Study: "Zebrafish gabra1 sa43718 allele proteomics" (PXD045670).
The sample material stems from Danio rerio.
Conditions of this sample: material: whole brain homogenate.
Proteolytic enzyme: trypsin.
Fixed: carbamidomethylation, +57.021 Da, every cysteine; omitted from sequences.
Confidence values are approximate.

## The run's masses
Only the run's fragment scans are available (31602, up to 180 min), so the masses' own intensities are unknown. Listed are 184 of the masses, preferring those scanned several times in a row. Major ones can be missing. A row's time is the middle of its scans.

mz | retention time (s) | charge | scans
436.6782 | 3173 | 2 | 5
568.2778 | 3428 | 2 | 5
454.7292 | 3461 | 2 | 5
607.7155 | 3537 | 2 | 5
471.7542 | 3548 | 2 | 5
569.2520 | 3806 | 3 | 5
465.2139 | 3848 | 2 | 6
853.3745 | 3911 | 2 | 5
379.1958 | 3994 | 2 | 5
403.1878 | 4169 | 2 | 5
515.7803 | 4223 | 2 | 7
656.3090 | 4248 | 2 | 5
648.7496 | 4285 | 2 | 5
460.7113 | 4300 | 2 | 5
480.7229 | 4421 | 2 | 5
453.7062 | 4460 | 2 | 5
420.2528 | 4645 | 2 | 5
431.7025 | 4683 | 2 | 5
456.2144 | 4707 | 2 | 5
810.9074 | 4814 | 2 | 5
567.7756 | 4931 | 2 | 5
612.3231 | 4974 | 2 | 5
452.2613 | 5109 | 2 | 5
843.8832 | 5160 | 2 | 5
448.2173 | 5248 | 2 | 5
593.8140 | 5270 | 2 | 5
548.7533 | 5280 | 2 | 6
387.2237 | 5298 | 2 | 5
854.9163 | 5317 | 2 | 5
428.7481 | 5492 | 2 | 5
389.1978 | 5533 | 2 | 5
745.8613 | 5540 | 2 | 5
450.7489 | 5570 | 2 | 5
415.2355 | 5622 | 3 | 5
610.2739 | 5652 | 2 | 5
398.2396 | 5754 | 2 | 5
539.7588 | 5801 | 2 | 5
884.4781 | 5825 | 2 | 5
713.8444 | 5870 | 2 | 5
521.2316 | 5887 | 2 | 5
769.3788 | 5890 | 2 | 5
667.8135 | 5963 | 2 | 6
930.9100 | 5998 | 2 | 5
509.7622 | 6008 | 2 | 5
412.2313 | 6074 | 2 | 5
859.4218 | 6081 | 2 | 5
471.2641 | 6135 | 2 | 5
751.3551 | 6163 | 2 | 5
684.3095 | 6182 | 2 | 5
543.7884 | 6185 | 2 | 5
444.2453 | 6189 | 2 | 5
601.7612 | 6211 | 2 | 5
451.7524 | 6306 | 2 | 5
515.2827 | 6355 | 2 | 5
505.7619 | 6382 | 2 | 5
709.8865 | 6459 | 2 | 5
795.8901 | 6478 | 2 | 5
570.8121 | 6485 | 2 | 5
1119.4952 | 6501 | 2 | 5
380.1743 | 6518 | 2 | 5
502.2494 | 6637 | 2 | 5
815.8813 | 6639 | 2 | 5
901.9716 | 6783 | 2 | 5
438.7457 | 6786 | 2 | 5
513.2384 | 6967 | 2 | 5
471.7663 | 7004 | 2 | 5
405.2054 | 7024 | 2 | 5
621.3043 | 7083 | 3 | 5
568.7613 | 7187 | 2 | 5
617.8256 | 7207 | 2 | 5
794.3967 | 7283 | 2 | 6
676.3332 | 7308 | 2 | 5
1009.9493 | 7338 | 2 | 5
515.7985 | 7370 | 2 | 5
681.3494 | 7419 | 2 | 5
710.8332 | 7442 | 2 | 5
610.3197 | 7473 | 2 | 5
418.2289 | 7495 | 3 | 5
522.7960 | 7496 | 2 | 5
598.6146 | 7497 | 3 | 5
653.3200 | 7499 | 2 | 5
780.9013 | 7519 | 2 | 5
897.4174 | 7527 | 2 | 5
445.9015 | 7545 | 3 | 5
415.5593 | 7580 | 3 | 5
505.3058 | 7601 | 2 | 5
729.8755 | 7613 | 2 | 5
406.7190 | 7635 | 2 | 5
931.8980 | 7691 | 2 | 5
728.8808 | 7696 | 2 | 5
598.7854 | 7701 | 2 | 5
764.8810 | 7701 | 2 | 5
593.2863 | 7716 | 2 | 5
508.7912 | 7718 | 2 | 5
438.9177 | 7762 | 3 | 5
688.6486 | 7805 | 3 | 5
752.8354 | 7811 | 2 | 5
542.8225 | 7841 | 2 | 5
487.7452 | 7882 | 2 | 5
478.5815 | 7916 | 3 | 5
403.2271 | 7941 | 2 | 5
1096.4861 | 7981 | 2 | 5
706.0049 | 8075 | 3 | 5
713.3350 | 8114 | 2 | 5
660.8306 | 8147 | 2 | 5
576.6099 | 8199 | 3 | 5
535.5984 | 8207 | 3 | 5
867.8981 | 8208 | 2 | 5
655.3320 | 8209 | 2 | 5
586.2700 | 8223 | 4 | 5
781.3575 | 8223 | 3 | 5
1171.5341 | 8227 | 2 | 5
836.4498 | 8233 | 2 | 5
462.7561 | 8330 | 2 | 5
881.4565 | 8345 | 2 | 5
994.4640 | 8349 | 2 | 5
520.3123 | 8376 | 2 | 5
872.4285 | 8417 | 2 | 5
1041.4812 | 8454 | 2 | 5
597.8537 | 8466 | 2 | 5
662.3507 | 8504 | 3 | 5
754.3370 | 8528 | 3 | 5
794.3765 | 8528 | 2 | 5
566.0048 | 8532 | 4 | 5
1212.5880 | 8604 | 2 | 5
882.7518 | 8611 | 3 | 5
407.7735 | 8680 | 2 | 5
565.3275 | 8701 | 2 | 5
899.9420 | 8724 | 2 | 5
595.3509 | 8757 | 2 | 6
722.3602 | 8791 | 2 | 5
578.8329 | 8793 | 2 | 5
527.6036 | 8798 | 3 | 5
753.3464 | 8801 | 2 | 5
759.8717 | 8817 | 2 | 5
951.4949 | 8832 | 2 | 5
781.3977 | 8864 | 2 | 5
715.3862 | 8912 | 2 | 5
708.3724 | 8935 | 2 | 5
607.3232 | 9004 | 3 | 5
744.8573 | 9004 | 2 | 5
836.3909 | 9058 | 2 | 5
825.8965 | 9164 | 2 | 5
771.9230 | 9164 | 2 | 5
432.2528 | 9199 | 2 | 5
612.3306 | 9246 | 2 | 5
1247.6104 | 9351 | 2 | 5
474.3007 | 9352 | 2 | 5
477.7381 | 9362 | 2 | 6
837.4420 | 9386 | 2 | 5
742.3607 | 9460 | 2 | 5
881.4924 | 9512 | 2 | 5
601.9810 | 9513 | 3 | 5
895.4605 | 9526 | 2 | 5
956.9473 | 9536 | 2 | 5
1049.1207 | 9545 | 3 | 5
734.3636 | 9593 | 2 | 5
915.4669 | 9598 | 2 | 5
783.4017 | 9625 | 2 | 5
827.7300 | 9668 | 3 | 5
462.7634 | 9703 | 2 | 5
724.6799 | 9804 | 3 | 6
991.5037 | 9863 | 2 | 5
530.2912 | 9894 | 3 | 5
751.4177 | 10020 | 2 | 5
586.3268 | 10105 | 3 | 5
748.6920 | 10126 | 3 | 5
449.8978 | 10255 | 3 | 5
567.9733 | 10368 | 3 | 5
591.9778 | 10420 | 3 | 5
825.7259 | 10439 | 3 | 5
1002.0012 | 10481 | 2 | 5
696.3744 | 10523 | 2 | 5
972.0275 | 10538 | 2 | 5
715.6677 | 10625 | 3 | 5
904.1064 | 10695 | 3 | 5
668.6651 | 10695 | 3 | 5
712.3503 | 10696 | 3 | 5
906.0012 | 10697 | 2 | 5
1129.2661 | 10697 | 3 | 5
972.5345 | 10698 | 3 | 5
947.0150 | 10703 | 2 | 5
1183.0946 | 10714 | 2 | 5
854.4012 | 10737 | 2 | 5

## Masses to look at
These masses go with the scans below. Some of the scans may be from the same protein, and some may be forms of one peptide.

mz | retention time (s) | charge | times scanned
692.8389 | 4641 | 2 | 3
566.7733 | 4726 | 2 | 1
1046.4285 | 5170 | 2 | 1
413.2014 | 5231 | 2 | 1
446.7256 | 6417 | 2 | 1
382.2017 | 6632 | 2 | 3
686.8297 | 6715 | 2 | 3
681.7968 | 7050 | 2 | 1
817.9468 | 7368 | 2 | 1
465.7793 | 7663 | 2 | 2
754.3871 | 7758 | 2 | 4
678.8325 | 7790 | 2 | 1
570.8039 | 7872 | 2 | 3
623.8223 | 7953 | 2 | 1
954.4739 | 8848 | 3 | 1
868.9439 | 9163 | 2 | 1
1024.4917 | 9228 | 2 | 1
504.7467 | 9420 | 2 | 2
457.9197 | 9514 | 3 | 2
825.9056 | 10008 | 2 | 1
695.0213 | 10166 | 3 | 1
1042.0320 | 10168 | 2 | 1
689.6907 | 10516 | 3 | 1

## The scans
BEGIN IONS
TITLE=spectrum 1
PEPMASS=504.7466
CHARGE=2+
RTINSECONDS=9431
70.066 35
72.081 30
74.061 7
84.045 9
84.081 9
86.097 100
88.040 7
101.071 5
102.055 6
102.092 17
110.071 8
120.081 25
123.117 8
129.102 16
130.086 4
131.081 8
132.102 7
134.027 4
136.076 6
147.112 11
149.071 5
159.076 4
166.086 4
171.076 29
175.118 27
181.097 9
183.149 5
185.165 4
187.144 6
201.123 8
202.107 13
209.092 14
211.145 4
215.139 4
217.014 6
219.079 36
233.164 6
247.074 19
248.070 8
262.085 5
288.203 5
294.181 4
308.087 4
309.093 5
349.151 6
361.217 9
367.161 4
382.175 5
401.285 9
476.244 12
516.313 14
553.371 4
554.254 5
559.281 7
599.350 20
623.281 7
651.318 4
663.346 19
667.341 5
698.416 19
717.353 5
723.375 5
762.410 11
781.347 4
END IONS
Ranking:
1. DMVM(ox)DLIR (prob. 99%)
Assigned peaks: 72.081 imm. V | 86.097 imm. L/I | 88.040 a1 | 175.118 y1 | 219.079 a2 | 247.074 b2 | 288.203 y2 | 401.285 y3 | 516.313 y4 | 599.350 y5-64 | 663.346 y5 | 698.416 y6-64 | 762.410 y6

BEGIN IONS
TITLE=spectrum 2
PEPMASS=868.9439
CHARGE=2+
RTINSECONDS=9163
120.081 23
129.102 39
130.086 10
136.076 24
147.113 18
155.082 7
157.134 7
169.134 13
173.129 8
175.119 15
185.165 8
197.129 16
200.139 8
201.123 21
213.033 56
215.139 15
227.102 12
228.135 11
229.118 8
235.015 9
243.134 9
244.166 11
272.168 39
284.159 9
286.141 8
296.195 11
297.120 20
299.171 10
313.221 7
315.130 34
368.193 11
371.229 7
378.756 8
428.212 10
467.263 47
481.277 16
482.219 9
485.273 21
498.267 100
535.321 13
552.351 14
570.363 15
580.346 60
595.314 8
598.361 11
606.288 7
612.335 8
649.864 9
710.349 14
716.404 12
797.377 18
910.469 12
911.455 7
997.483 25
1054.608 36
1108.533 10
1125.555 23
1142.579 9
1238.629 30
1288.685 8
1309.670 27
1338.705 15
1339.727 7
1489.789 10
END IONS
Ranking:
1. EANIALQSLSPDPEPR (prob. 99%)
Assigned peaks: 175.119 y1 | 272.168 y2 | 297.120 b3-18 | 299.171 int ANI | 315.130 b3 | 428.212 b4 | 482.219 b5-17 | 498.267 y4 | 595.314 b6-17 | 612.335 b6 | 710.349 y6 | 797.377 y7 | 910.469 y8 | 997.483 y9 | 1108.533 y10-17 | 1125.555 y10 | 1238.629 y11 | 1309.670 y12

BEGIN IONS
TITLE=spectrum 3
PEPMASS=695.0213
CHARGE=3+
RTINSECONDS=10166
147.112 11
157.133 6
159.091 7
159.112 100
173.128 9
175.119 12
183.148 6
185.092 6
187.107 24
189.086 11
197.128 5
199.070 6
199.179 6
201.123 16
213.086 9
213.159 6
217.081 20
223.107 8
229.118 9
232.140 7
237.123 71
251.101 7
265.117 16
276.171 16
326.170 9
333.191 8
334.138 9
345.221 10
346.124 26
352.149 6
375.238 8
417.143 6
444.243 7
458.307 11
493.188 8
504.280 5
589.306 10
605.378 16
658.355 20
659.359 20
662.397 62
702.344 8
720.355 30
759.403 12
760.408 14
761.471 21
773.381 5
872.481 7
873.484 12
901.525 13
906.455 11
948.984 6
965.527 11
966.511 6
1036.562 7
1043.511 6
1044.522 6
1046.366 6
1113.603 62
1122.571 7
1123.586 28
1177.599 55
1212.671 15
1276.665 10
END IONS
Ranking:
1. SVSEEFKVPDGM(ox)VGFIIGR (prob. 99%)
Assigned peaks: 159.112 a2 | 175.119 y1 | 187.107 b2 | 232.140 y2 | 345.221 y3 | 346.124 int SEE | 375.238 int FKV | 417.143 int PDGM(ox) | 458.307 y4 | 493.188 int SEEF | 504.280 int EFKV | 589.306 y11^2 | 605.378 y5 | 662.397 y6 | 761.471 y7 | 901.525 y9-64 | 906.455 b8 | 948.984 y17^2 | 965.527 y9 | 1113.603 y11-64 | 1177.599 y11 | 1212.671 y12-64 | 1276.665 y12
Probably co-isolated: TYSYLTPDLWK (2+), giving 147.112 y1 | 265.117 b2 | 333.191 y2 | 352.149 b3 | 658.355 y5 | 759.403 y6 | 872.481 y7

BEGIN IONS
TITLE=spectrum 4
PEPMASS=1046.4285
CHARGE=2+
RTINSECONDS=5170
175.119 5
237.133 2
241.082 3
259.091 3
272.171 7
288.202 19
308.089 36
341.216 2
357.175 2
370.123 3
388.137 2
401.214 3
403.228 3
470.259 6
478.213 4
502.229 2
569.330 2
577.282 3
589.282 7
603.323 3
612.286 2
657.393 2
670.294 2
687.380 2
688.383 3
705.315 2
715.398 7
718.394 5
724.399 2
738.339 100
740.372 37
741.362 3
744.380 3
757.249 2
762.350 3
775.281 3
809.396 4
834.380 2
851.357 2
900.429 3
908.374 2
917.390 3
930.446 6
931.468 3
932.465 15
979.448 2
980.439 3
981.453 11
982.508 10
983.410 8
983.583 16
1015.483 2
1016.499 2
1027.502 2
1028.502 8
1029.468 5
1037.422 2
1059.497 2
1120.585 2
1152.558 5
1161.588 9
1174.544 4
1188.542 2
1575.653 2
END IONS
Ranking:
1. EEEEEEEEEGEGPEGEKK (prob. 90%)
Assigned peaks: 241.082 b2-18 | 259.091 b2 | 370.123 b3-18 | 388.137 b3 | 687.380 y6 | 744.380 y7 | 757.249 b6-18 | 908.374 y16-18^2 | 917.390 y16^2 | 930.446 y9 | 1037.422 prec-18^2 | 1059.497 y10 | 1188.542 y11 | 1575.653 y14

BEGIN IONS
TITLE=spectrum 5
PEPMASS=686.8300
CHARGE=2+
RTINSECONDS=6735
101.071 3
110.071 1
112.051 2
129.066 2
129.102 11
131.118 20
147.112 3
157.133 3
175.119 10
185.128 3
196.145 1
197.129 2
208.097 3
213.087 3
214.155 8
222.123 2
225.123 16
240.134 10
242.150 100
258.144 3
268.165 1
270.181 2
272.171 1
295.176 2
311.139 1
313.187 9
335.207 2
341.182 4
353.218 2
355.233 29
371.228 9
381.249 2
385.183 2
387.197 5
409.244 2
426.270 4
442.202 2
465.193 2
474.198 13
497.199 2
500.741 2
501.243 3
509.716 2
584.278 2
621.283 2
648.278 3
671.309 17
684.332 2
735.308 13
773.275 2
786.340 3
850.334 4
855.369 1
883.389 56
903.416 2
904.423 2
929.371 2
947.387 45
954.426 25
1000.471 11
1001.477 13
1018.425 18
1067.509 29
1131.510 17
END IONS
Ranking:
1. IQIAPDSGGM(ox)PDR (prob. 99%)
Assigned peaks: 101.071 imm. Q | 157.133 int IA-28 | 175.119 y1 | 185.128 int IA | 213.087 int PD | 214.155 a2 | 225.123 b2-17 | 242.150 b2 | 313.187 int QIA | 355.233 b3 | 387.197 y3 | 409.244 b4-17 | 426.270 b4 | 465.193 y9-18^2 | 474.198 y9^2 | 509.716 y10^2 | 584.278 y6-64 | 621.283 y12-18^2 | 648.278 y6 | 671.309 y7-64 | 735.308 y7 | 786.340 y8-64 | 850.334 y8 | 883.389 y9-64 | 929.371 y9-18 | 947.387 y9 | 954.426 y10-64 | 1018.425 y10 | 1067.509 y11-64 | 1131.510 y11

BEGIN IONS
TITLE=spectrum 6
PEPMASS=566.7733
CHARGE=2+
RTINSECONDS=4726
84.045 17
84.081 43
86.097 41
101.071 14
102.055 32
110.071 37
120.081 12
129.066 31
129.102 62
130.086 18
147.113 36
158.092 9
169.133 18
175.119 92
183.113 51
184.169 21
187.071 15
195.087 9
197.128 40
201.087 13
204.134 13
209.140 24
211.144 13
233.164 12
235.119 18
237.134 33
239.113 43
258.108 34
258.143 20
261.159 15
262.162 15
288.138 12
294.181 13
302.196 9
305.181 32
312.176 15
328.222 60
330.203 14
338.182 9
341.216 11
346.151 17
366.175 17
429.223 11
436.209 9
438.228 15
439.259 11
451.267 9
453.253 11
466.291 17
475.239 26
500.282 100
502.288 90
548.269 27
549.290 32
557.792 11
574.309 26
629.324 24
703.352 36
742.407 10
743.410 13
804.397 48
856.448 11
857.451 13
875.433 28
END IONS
Ranking:
1. AGEATEVYHR (prob. 99%)
Assigned peaks: 84.045 imm. E-18 | 101.071 a2 | 102.055 imm. E | 110.071 imm. H | 129.066 b2 | 158.092 y1-17 | 175.119 y1 | 258.108 b3 | 312.176 y2 | 475.239 y3 | 574.309 y4 | 703.352 y5 | 804.397 y6 | 875.433 y7

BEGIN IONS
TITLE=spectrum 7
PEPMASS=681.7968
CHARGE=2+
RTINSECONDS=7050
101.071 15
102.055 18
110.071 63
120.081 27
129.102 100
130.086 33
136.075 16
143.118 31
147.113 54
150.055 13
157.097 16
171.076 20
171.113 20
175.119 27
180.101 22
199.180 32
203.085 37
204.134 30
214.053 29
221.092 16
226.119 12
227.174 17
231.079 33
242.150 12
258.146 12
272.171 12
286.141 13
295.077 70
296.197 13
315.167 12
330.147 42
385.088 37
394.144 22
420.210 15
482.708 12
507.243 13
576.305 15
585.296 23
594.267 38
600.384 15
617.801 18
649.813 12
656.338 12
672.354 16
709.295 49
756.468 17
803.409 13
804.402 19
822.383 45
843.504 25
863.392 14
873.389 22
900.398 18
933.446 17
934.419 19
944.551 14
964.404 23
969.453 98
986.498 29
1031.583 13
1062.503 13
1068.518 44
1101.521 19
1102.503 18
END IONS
Ranking:
1. M(ox)M(ox)VFLDSSSEGK (prob. 99%)
Assigned peaks: 102.055 imm. E | 120.081 imm. F | 129.102 y1-18 | 130.086 y1-17 | 147.113 y1 | 204.134 y2 | 231.079 b2-64 | 295.077 b2 | 315.167 y3-18 | 330.147 b3-64 | 394.144 b3 | 420.210 y4 | 507.243 y5 | 594.267 y6 | 709.295 y7 | 822.383 y8 | 969.453 y9 | 1068.518 y10

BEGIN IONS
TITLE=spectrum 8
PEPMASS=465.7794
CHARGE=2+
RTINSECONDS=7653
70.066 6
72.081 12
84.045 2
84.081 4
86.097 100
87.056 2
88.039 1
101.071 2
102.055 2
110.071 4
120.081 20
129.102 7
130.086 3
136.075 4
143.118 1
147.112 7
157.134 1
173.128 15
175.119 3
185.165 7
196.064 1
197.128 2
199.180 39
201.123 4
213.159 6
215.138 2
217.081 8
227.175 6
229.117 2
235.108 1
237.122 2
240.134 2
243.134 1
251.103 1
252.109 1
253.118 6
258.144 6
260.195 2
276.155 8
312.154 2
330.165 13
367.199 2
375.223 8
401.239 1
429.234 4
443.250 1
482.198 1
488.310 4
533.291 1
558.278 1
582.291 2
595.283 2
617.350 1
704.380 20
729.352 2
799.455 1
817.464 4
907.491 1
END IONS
Ranking:
1. LLSEIVEK (prob. 98%)
Assigned peaks: 72.081 imm. V | 84.045 imm. E-18 | 84.081 imm. K-17 | 86.097 imm. L/I | 102.055 imm. E | 129.102 y1-18 | 130.086 y1-17 | 147.112 y1 | 173.128 int LS-28 | 185.165 int IV-28 | 199.180 a2 | 201.123 int LS | 213.159 int IV | 215.138 int EI-28 | 217.081 int SE | 227.175 b2 | 229.117 int VE | 243.134 int EI | 258.144 y2-18 | 276.155 y2 | 312.154 int LSE-18 | 330.165 int LSE | 375.223 y3 | 429.234 int SEIV | 443.250 b4 | 488.310 y4 | 617.350 y5 | 704.380 y6 | 799.455 y7-18 | 817.464 y7

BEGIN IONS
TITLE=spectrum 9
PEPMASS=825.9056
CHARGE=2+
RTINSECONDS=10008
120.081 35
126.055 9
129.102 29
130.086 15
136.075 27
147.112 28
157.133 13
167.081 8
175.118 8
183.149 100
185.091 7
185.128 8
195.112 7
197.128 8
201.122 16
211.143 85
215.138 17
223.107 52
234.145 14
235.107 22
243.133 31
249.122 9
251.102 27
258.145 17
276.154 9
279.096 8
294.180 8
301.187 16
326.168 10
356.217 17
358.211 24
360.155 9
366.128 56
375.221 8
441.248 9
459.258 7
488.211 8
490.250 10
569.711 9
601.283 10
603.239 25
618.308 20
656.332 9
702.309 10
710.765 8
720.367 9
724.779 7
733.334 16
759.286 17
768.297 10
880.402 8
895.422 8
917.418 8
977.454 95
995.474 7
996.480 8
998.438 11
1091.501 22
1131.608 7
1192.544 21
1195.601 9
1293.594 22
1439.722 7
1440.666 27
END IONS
Ranking:
1. PLFTTNPFDQDVEK (prob. 99%)
Assigned peaks: 120.081 imm. F | 129.102 y1-18 | 130.086 y1-17 | 147.112 y1 | 183.149 a2 | 211.143 b2 | 249.122 int FT | 258.145 y2-18 | 276.154 y2 | 358.211 b3 | 360.155 int PFD | 375.221 y3 | 441.248 b4-18 | 459.258 b4 | 488.211 int PFDQ | 490.250 y4 | 601.283 y5-17 | 603.239 int PFDQD | 618.308 y5 | 656.332 b6-18 | 702.309 int PFDQDV | 733.334 y6 | 880.402 y7 | 977.454 y8 | 1091.501 y9 | 1192.544 y10 | 1293.594 y11 | 1440.666 y12

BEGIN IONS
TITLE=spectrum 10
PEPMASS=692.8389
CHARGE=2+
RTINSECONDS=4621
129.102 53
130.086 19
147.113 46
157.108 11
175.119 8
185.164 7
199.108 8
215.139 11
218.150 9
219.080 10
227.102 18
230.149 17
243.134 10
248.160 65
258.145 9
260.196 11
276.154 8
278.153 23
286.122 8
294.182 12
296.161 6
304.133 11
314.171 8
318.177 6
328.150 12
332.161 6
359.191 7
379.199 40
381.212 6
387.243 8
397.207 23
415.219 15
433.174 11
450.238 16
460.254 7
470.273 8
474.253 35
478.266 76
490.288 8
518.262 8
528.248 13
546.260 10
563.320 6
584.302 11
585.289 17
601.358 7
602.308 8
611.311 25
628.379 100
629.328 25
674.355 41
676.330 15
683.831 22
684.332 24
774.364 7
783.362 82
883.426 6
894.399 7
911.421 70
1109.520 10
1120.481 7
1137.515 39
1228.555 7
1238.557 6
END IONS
Ranking:
1. RPLEDGDQPETK (prob. 99%)
Assigned peaks: 129.102 y1-18 | 130.086 y1-17 | 147.113 y1 | 199.108 int PE-28 | 215.139 int LE-28 | 227.102 int PE | 230.149 y2-18 | 243.134 int LE | 248.160 y2 | 328.150 int PET | 359.191 y3-18 | 474.253 y4 | 584.302 y5-18 | 585.289 y5-17 | 602.308 y5 | 611.311 b5 | 683.831 prec-18^2 | 684.332 prec-17^2 | 774.364 y7 | 783.362 b7 | 883.426 a8 | 894.399 b8-17 | 911.421 b8 | 1109.520 a10 | 1120.481 b10-17 | 1137.515 b10 | 1228.555 y11 | 1238.557 b11

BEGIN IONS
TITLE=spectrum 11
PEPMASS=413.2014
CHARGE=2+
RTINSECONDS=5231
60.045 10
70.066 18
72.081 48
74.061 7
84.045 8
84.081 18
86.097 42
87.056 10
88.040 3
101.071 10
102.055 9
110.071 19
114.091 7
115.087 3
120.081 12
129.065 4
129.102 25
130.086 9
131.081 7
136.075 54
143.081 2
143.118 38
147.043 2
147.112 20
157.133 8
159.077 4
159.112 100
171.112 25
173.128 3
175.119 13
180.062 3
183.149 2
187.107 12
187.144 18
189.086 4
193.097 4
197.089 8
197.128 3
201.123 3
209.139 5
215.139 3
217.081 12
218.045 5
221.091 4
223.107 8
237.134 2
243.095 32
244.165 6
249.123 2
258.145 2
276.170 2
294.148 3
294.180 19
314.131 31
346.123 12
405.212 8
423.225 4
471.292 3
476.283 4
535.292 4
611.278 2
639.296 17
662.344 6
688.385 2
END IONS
Ranking:
1. SVSEEFK (prob. 98%)
Assigned peaks: 60.045 a1 | 72.081 imm. V | 84.045 imm. E-18 | 84.081 imm. K-17 | 102.055 imm. E | 120.081 imm. F | 129.102 y1-18 | 130.086 y1-17 | 147.112 y1 | 159.112 a2 | 187.107 b2 | 276.170 y2-18 | 294.180 y2 | 346.123 int SEE | 405.212 y3-18 | 423.225 y3 | 639.296 y5

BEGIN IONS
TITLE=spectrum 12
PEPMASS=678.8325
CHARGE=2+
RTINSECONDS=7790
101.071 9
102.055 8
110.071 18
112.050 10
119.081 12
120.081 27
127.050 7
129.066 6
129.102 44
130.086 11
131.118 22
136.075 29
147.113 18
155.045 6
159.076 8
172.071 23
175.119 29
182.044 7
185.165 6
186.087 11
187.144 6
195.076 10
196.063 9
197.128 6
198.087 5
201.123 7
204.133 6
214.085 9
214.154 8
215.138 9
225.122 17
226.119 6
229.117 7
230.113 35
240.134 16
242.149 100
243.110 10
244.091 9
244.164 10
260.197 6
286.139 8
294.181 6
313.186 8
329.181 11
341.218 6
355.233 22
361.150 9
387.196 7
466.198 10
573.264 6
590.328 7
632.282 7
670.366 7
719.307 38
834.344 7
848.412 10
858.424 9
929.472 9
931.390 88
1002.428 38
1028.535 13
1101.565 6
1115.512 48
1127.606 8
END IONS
Relative to scan 5, this peptide measures about 16.00 Da lighter. The peaks in common include that scan's b2, b3, y1 and y3. Shifted by that mass, divided by the ion's charge: scan 5's y6 to 632.282, y7 to 719.307, y8 to 834.344, y9 to 931.390, y9^2 to 466.198.
Ranking:
1. IQIAPDSGGMPDR (prob. 99%)
Assigned peaks: 101.071 imm. Q | 175.119 y1 | 214.154 a2 | 225.122 b2-17 | 242.149 b2 | 313.186 int QIA | 355.233 b3 | 387.196 y3 | 466.198 y9^2 | 632.282 y6 | 719.307 y7 | 834.344 y8 | 931.390 y9 | 1002.428 y10 | 1115.512 y11

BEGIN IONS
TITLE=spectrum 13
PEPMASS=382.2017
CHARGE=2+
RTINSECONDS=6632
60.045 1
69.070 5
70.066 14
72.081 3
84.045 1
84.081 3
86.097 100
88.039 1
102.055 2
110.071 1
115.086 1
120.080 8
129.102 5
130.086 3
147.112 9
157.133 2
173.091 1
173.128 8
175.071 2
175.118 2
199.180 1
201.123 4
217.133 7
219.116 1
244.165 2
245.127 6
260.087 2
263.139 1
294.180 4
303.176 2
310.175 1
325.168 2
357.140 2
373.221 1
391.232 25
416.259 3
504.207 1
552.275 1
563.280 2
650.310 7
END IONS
Ranking:
1. ISGDPFK (prob. 98%)
Assigned peaks: 60.045 imm. S | 70.066 imm. P | 84.081 imm. K-17 | 86.097 imm. L/I | 88.039 imm. D | 120.080 imm. F | 129.102 y1-18 | 130.086 y1-17 | 147.112 y1 | 173.128 a2 | 201.123 b2 | 217.133 int PF-28 | 245.127 int PF | 260.087 int SGD | 294.180 y2 | 357.140 int SGDP | 373.221 y3-18 | 391.232 y3 | 563.280 y5 | 650.310 y6

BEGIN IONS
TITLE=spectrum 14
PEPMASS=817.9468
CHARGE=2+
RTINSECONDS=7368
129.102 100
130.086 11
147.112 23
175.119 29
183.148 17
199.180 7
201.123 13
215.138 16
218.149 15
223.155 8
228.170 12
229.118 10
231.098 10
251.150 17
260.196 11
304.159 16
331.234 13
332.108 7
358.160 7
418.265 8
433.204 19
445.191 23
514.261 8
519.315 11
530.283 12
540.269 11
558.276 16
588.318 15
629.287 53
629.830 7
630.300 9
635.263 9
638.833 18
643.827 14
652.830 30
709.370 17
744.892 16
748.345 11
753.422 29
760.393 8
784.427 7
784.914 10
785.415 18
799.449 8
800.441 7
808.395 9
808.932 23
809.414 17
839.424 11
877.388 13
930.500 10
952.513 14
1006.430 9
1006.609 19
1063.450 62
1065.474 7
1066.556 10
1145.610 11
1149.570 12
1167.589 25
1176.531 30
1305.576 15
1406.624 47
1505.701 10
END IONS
Ranking:
1. ELRDDPIINTHLAK (prob. 99%)
Assigned peaks: 129.102 y1-18 | 130.086 y1-17 | 147.112 y1 | 201.123 y2-17 | 215.138 a2 | 218.149 y2 | 331.234 y3 | 514.261 b4 | 629.287 b5 | 643.827 b11-18^2 | 652.830 b11^2 | 709.370 b12^2 | 744.892 b13^2 | 753.422 y13^2 | 808.932 prec-18^2 | 839.424 b7 | 952.513 b8 | 1006.609 y9 | 1066.556 b9 | 1167.589 b10
Probably co-isolated: KVTELGEELSDEER (2+), giving 175.119 y1 | 228.170 b2 | 304.159 y2 | 433.204 y3 | 635.263 y5 | 748.345 y6 | 877.388 y7 | 1006.430 y8 | 1063.450 y9 | 1176.531 y10 | 1305.576 y11 | 1406.624 y12 | 1505.701 y13

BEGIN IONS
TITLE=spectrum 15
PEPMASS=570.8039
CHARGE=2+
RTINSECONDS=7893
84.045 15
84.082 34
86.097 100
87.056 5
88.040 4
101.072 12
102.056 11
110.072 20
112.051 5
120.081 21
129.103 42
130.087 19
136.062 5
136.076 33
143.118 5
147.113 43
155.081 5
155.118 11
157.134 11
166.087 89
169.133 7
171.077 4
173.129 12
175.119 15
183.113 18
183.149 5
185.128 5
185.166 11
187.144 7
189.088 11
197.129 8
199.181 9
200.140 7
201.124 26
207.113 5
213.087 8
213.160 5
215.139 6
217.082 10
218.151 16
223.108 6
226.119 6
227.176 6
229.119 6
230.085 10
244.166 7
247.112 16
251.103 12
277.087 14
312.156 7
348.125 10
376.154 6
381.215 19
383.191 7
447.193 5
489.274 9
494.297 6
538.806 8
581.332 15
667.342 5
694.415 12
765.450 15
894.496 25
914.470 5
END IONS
Ranking:
1. VM(ox)EALSLYAK (prob. 99%)
Assigned peaks: 84.045 imm. E-18 | 84.082 imm. K-17 | 86.097 imm. L/I | 102.056 imm. E | 129.103 y1-18 | 130.087 y1-17 | 136.076 imm. Y | 147.113 y1 | 183.113 b2-64 | 200.140 y2-18 | 201.124 y2-17 | 218.151 y2 | 247.112 b2 | 312.156 b3-64 | 348.125 int M(ox)EA | 376.154 b3 | 381.215 y3 | 383.191 b4-64 | 447.193 b4 | 494.297 y4 | 538.806 prec-64^2 | 581.332 y5 | 694.415 y6 | 765.450 y7 | 894.496 y8

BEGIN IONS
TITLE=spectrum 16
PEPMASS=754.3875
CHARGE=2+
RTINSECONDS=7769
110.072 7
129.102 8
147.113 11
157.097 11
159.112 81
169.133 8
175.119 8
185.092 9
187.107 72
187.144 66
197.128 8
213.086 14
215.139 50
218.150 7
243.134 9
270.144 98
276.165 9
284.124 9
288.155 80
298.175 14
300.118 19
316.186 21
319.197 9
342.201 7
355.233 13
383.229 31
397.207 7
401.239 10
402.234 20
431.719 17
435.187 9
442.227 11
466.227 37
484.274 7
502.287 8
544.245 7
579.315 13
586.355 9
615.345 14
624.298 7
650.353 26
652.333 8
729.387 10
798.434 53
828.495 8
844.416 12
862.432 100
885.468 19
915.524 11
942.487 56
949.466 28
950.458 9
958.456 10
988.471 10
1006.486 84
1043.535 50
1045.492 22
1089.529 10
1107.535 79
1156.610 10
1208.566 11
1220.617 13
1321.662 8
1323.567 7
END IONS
Ranking:
1. SVTLTGSPDAIM(ox)TAK (prob. 99%)
Assigned peaks: 129.102 y1-18 | 147.113 y1 | 159.112 a2 | 187.107 b2 | 187.144 int TL-28 | 197.128 int TL-18 | 213.086 int PD | 215.139 int TL | 218.150 y2 | 270.144 b3-18 | 284.124 int PDA | 288.155 b3 | 298.175 int TLT-18 | 316.186 int TLT | 319.197 y3 | 383.229 b4-18 | 397.207 int PDAI | 401.239 b4 | 402.234 y4-64 | 431.719 y8^2 | 466.227 y4 | 484.274 b5-18 | 502.287 b5 | 544.245 int PDAIM(ox) | 579.315 y5 | 586.355 y6-64 | 650.353 y6 | 652.333 y13-18^2 | 798.434 y8-64 | 844.416 y8-18 | 862.432 y8 | 885.468 y9-64 | 942.487 y10-64 | 949.466 y9 | 988.471 y10-18 | 1006.486 y10 | 1043.535 y11-64 | 1089.529 y11-18 | 1107.535 y11 | 1220.617 y12 | 1321.662 y13
Probably co-isolated: SPDYSNDNPLETR (2+), giving 175.119 y1 | 185.092 b2 | 276.165 y2 | 300.118 b3 | 615.345 y5 | 729.387 y6 | 958.456 y8 | 1045.492 y9

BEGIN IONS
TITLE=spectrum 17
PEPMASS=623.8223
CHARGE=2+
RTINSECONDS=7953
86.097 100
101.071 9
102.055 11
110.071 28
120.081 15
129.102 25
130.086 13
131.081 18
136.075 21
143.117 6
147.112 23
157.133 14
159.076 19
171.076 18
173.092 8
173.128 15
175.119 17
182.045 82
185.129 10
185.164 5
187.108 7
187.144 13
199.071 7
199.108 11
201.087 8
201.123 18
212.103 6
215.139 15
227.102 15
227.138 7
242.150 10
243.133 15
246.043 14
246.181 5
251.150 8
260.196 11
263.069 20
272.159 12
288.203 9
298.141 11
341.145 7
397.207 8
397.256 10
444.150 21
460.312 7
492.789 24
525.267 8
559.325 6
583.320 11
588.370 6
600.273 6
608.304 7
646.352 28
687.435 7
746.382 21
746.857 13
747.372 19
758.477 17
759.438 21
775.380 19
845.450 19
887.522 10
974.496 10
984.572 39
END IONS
Ranking:
1. DM(ox)PEAVQTVLK (prob. 99%)
Assigned peaks: 86.097 imm. L/I | 101.071 imm. Q | 102.055 imm. E | 129.102 y1-18 | 130.086 y1-17 | 147.112 y1 | 199.071 b2-64 | 260.196 y2 | 263.069 b2 | 298.141 int PEA | 397.207 int PEAV | 460.312 y4 | 492.789 y9^2 | 525.267 int PEAVQ | 588.370 y5 | 687.435 y6 | 758.477 y7 | 887.522 y8 | 984.572 y9

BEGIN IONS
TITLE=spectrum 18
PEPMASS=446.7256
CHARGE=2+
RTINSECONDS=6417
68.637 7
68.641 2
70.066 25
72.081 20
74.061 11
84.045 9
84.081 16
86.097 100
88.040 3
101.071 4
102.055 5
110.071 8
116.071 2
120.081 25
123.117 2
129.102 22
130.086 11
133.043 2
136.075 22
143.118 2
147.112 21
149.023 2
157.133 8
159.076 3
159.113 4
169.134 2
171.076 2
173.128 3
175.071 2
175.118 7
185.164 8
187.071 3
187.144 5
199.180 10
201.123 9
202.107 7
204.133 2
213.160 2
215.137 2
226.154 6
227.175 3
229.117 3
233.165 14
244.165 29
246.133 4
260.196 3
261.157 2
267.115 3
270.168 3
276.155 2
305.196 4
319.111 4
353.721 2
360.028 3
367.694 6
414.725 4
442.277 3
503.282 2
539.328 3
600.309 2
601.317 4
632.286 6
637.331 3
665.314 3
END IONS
Ranking: no peptide assigned

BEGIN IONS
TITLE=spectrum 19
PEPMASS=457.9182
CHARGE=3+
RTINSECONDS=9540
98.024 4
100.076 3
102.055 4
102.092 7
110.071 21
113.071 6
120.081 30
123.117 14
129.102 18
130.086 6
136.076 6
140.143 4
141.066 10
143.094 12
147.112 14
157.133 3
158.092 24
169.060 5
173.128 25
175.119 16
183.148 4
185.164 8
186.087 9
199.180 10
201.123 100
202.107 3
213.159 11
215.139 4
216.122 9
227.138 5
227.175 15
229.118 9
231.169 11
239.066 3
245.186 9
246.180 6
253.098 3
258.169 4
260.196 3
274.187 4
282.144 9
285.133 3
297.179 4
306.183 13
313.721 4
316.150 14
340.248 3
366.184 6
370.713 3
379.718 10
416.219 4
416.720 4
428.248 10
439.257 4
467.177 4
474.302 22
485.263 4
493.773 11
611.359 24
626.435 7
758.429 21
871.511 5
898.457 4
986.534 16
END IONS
Ranking:
1. NASIDIFHSIVR (prob. 99%)
Assigned peaks: 110.071 imm. H | 120.081 imm. F | 158.092 a2 | 169.060 b2-17 | 175.119 y1 | 186.087 b2 | 274.187 y2 | 297.179 y5-18^2 | 306.183 y5^2 | 316.150 int SID | 370.713 y6-18^2 | 379.718 y6^2 | 474.302 y4 | 485.263 y8-17^2 | 493.773 y8^2 | 611.359 y5 | 758.429 y6 | 871.511 y7 | 986.534 y8

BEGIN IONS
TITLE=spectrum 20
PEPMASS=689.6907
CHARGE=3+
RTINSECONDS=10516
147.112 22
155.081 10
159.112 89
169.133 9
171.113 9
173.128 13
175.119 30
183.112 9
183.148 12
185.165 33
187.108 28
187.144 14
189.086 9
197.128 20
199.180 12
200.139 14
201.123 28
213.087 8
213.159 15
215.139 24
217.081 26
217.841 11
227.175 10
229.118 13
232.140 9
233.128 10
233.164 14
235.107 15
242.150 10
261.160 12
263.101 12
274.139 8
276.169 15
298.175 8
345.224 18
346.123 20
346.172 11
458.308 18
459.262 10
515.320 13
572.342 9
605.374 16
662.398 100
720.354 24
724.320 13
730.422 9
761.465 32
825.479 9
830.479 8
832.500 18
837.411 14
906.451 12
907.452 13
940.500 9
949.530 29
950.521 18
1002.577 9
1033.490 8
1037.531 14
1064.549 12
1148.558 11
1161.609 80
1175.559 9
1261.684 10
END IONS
Compared with scan 3, the neutral mass is about 15.99 Da lighter. Recurring here: scan 3's b8, y1, y2, y3, y4, y5, y6 and y7. Moved by the same mass: scan 3's y9 to 949.530, y11 to 1161.609.
Ranking:
1. SVSEEFKVPDGMVGFIIGR (prob. 99%)
Assigned peaks: 159.112 a2 | 169.133 int VP-28 | 171.113 int IG | 175.119 y1 | 187.108 b2 | 189.086 int SE-28 | 197.128 int VP | 199.180 int II-28 | 213.087 int PD | 217.081 int SE | 227.175 int II | 232.140 y2 | 233.164 int FI-28 | 261.160 int FI | 274.139 b3 | 276.169 int FK | 345.224 y3 | 346.123 int SEE | 458.308 y4 | 605.374 y5 | 662.398 y6 | 761.465 y7 | 906.451 b8 | 907.452 b8+i | 949.530 y9 | 1064.549 y10 | 1161.609 y11 | 1175.559 b11

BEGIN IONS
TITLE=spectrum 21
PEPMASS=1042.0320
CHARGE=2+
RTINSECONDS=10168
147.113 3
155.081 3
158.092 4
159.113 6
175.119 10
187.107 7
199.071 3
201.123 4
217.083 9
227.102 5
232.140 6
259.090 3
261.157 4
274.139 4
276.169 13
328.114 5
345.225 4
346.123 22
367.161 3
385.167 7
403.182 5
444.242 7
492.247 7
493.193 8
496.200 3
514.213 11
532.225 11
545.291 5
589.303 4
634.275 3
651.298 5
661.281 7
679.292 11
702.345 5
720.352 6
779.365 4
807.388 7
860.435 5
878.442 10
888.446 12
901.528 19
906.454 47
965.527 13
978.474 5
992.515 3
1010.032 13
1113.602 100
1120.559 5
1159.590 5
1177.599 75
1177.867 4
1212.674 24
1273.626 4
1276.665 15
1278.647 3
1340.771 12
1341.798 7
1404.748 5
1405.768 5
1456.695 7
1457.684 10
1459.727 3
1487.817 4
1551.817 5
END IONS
Same neutral mass as scan 3, at another charge and at about the same time. Recurring here: scan 3's b8, y1, y2, y3, y9, y11, y11^2 and y12.
Ranking:
1. SVSEEFKVPDGM(ox)VGFIIGR (prob. 99%)
Assigned peaks: 158.092 y1-17 | 159.113 a2 | 175.119 y1 | 187.107 b2 | 199.071 int SE-18 | 217.083 int SE | 232.140 y2 | 259.090 int EE | 261.157 int FI | 274.139 b3 | 276.169 int FK | 328.114 int SEE-18 | 345.225 y3 | 346.123 int SEE | 385.167 b4-18 | 403.182 b4 | 493.193 int SEEF | 514.213 b5-18 | 532.225 b5 | 589.303 y11^2 | 651.298 a6 | 661.281 b6-18 | 679.292 b6 | 807.388 b7 | 888.446 b8-18 | 901.528 y9-64 | 906.454 b8 | 965.527 y9 | 1010.032 prec-64^2 | 1113.602 y11-64 | 1159.590 y11-18 | 1177.599 y11 | 1212.674 y12-64 | 1276.665 y12 | 1340.771 y13-64 | 1404.748 y13 | 1551.817 y14

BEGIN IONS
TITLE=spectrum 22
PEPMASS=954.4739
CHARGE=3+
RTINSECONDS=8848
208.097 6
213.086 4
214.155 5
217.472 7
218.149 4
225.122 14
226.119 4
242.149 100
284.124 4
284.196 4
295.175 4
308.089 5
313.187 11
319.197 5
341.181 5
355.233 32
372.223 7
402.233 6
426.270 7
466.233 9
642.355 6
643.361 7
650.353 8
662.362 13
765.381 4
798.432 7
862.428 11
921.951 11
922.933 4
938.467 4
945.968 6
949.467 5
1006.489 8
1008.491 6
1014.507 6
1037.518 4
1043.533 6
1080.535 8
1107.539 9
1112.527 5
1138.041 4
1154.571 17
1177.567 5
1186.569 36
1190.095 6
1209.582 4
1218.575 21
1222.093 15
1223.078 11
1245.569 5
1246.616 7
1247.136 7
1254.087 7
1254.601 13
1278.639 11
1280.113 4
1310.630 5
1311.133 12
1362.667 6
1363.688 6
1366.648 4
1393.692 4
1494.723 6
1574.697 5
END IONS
Against scan 16, the neutral mass is about 1353.64 Da heavier. Shared peaks include that scan's y2, y3, y4, y6, y8, y9, y10 and y11.
Ranking:
1. IQIAPDSGGM(ox)PDRSVTLTGSPDAIM(ox)TAK (prob. 99%)
Assigned peaks: 213.086 int PD | 214.155 a2 | 218.149 y2 | 225.122 b2-17 | 242.149 b2 | 284.124 int APD | 313.187 int QIA | 319.197 y3 | 355.233 b3 | 402.233 y4-64 | 426.270 b4 | 466.233 y4 | 650.353 y6 | 765.381 y7 | 798.432 y8-64 | 862.428 y8 | 938.467 y18^2 | 949.467 y9 | 1006.489 y10 | 1043.533 y11-64 | 1080.535 y22-64^2 | 1107.539 y11 | 1112.527 y22^2 | 1186.569 y24-64^2 | 1218.575 y24^2 | 1222.093 y25-64^2 | 1245.569 y25-17^2 | 1254.087 y25^2 | 1278.639 y26-64^2 | 1310.630 y26^2 | 1311.133 y26^2+i

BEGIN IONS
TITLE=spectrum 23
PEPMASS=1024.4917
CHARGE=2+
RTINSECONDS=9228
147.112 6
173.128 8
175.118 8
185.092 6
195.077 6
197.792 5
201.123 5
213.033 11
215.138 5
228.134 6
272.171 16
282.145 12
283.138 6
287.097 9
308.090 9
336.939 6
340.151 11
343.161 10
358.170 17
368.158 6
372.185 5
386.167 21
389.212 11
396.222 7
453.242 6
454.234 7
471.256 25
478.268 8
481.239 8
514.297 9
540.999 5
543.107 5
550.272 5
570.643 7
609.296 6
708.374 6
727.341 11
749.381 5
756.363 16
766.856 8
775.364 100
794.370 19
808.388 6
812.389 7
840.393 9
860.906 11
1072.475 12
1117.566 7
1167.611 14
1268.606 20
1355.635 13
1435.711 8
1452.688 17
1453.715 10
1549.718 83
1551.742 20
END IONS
Ranking:
1. IGGDGVPPSPVSNDFGYGGQK (prob. 99%)
Assigned peaks: 147.112 y1 | 185.092 int PS | 228.134 b3 | 282.145 int PPS | 287.097 int GGDG | 343.161 b4 | 368.158 int FGY | 372.185 y4-17 | 389.212 y4 | 478.268 int PPSPV | 481.239 b6-18 | 609.296 y6 | 756.363 y7 | 766.856 y15-17^2 | 775.364 y15^2 | 1072.475 y10 | 1268.606 y12 | 1355.635 y13 | 1452.688 y14 | 1549.718 y15

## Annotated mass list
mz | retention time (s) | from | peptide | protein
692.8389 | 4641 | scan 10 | RPLEDGDQPETK | fubp1
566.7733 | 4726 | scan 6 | AGEATEVYHR | naa15a
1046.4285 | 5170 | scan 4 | EEEEEEEEEGEGPEGEKK | mlec
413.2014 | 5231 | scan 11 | SVSEEFK | fubp1
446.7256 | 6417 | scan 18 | not assigned | -
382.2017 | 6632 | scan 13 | ISGDPFK | fubp1
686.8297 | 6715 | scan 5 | IQIAPDSGGM(ox)PDR | fubp1
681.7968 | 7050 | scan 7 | M(ox)M(ox)VFLDSSSEGK | naa15a
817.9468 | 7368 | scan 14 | ELRDDPIINTHLAK | psmd11b
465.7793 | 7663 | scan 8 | LLSEIVEK | fubp1
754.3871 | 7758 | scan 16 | SVTLTGSPDAIM(ox)TAK | fubp1
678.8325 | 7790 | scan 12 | IQIAPDSGGMPDR | fubp1
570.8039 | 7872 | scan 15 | VM(ox)EALSLYAK | stam
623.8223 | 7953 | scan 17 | DM(ox)PEAVQTVLK | naa15a
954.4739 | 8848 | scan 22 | IQIAPDSGGM(ox)PDRSVTLTGSPDAIM(ox)TAK | fubp1
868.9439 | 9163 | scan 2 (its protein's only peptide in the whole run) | EANIALQSLSPDPEPR | lage3 (rests on one peptide)
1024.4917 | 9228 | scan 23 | IGGDGVPPSPVSNDFGYGGQK | fubp1
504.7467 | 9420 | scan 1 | DMVM(ox)DLIR | fubp1
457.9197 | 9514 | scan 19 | NASIDIFHSIVR | psmd11b
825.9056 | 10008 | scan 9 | PLFTTNPFDQDVEK | stam
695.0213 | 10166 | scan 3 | SVSEEFKVPDGM(ox)VGFIIGR | fubp1
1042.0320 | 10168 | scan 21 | SVSEEFKVPDGM(ox)VGFIIGR | fubp1
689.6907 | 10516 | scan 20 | SVSEEFKVPDGMVGFIIGR | fubp1

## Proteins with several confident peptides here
- Scans 1, 3, 5, 8, 10, 11, 12, 13, 16, 20, 21, 22 and 23: 10 peptides of Far upstream element-binding protein 1 isoform X1 (fubp1, A0AB32TXQ2). These scans cover residues 36-68, 89-107, 123-150, 152-159, 226-232 and 238-245 of its 670 residues.
- Scans 6, 7 and 17: 3 peptides of N-alpha-acetyltransferase 15, NatA auxiliary subunit a (naa15a, F1QE25). These scans cover residues 240-249, 724-734 and 770-781 of its 867 residues.
- Scans 9 and 15: 2 peptides of Signal transducing adaptor molecule (SH3 domain and ITAM motif) 1 (stam, A5PMY5). These scans cover residues 2-15 and 366-375 of its 516 residues.
- Scans 14 and 19: 2 peptides of 26S proteasome non-ATPase regulatory subunit 11B (psmd11b, F1QGH9). These scans cover residues 21-32 and 312-325 of its 422 residues.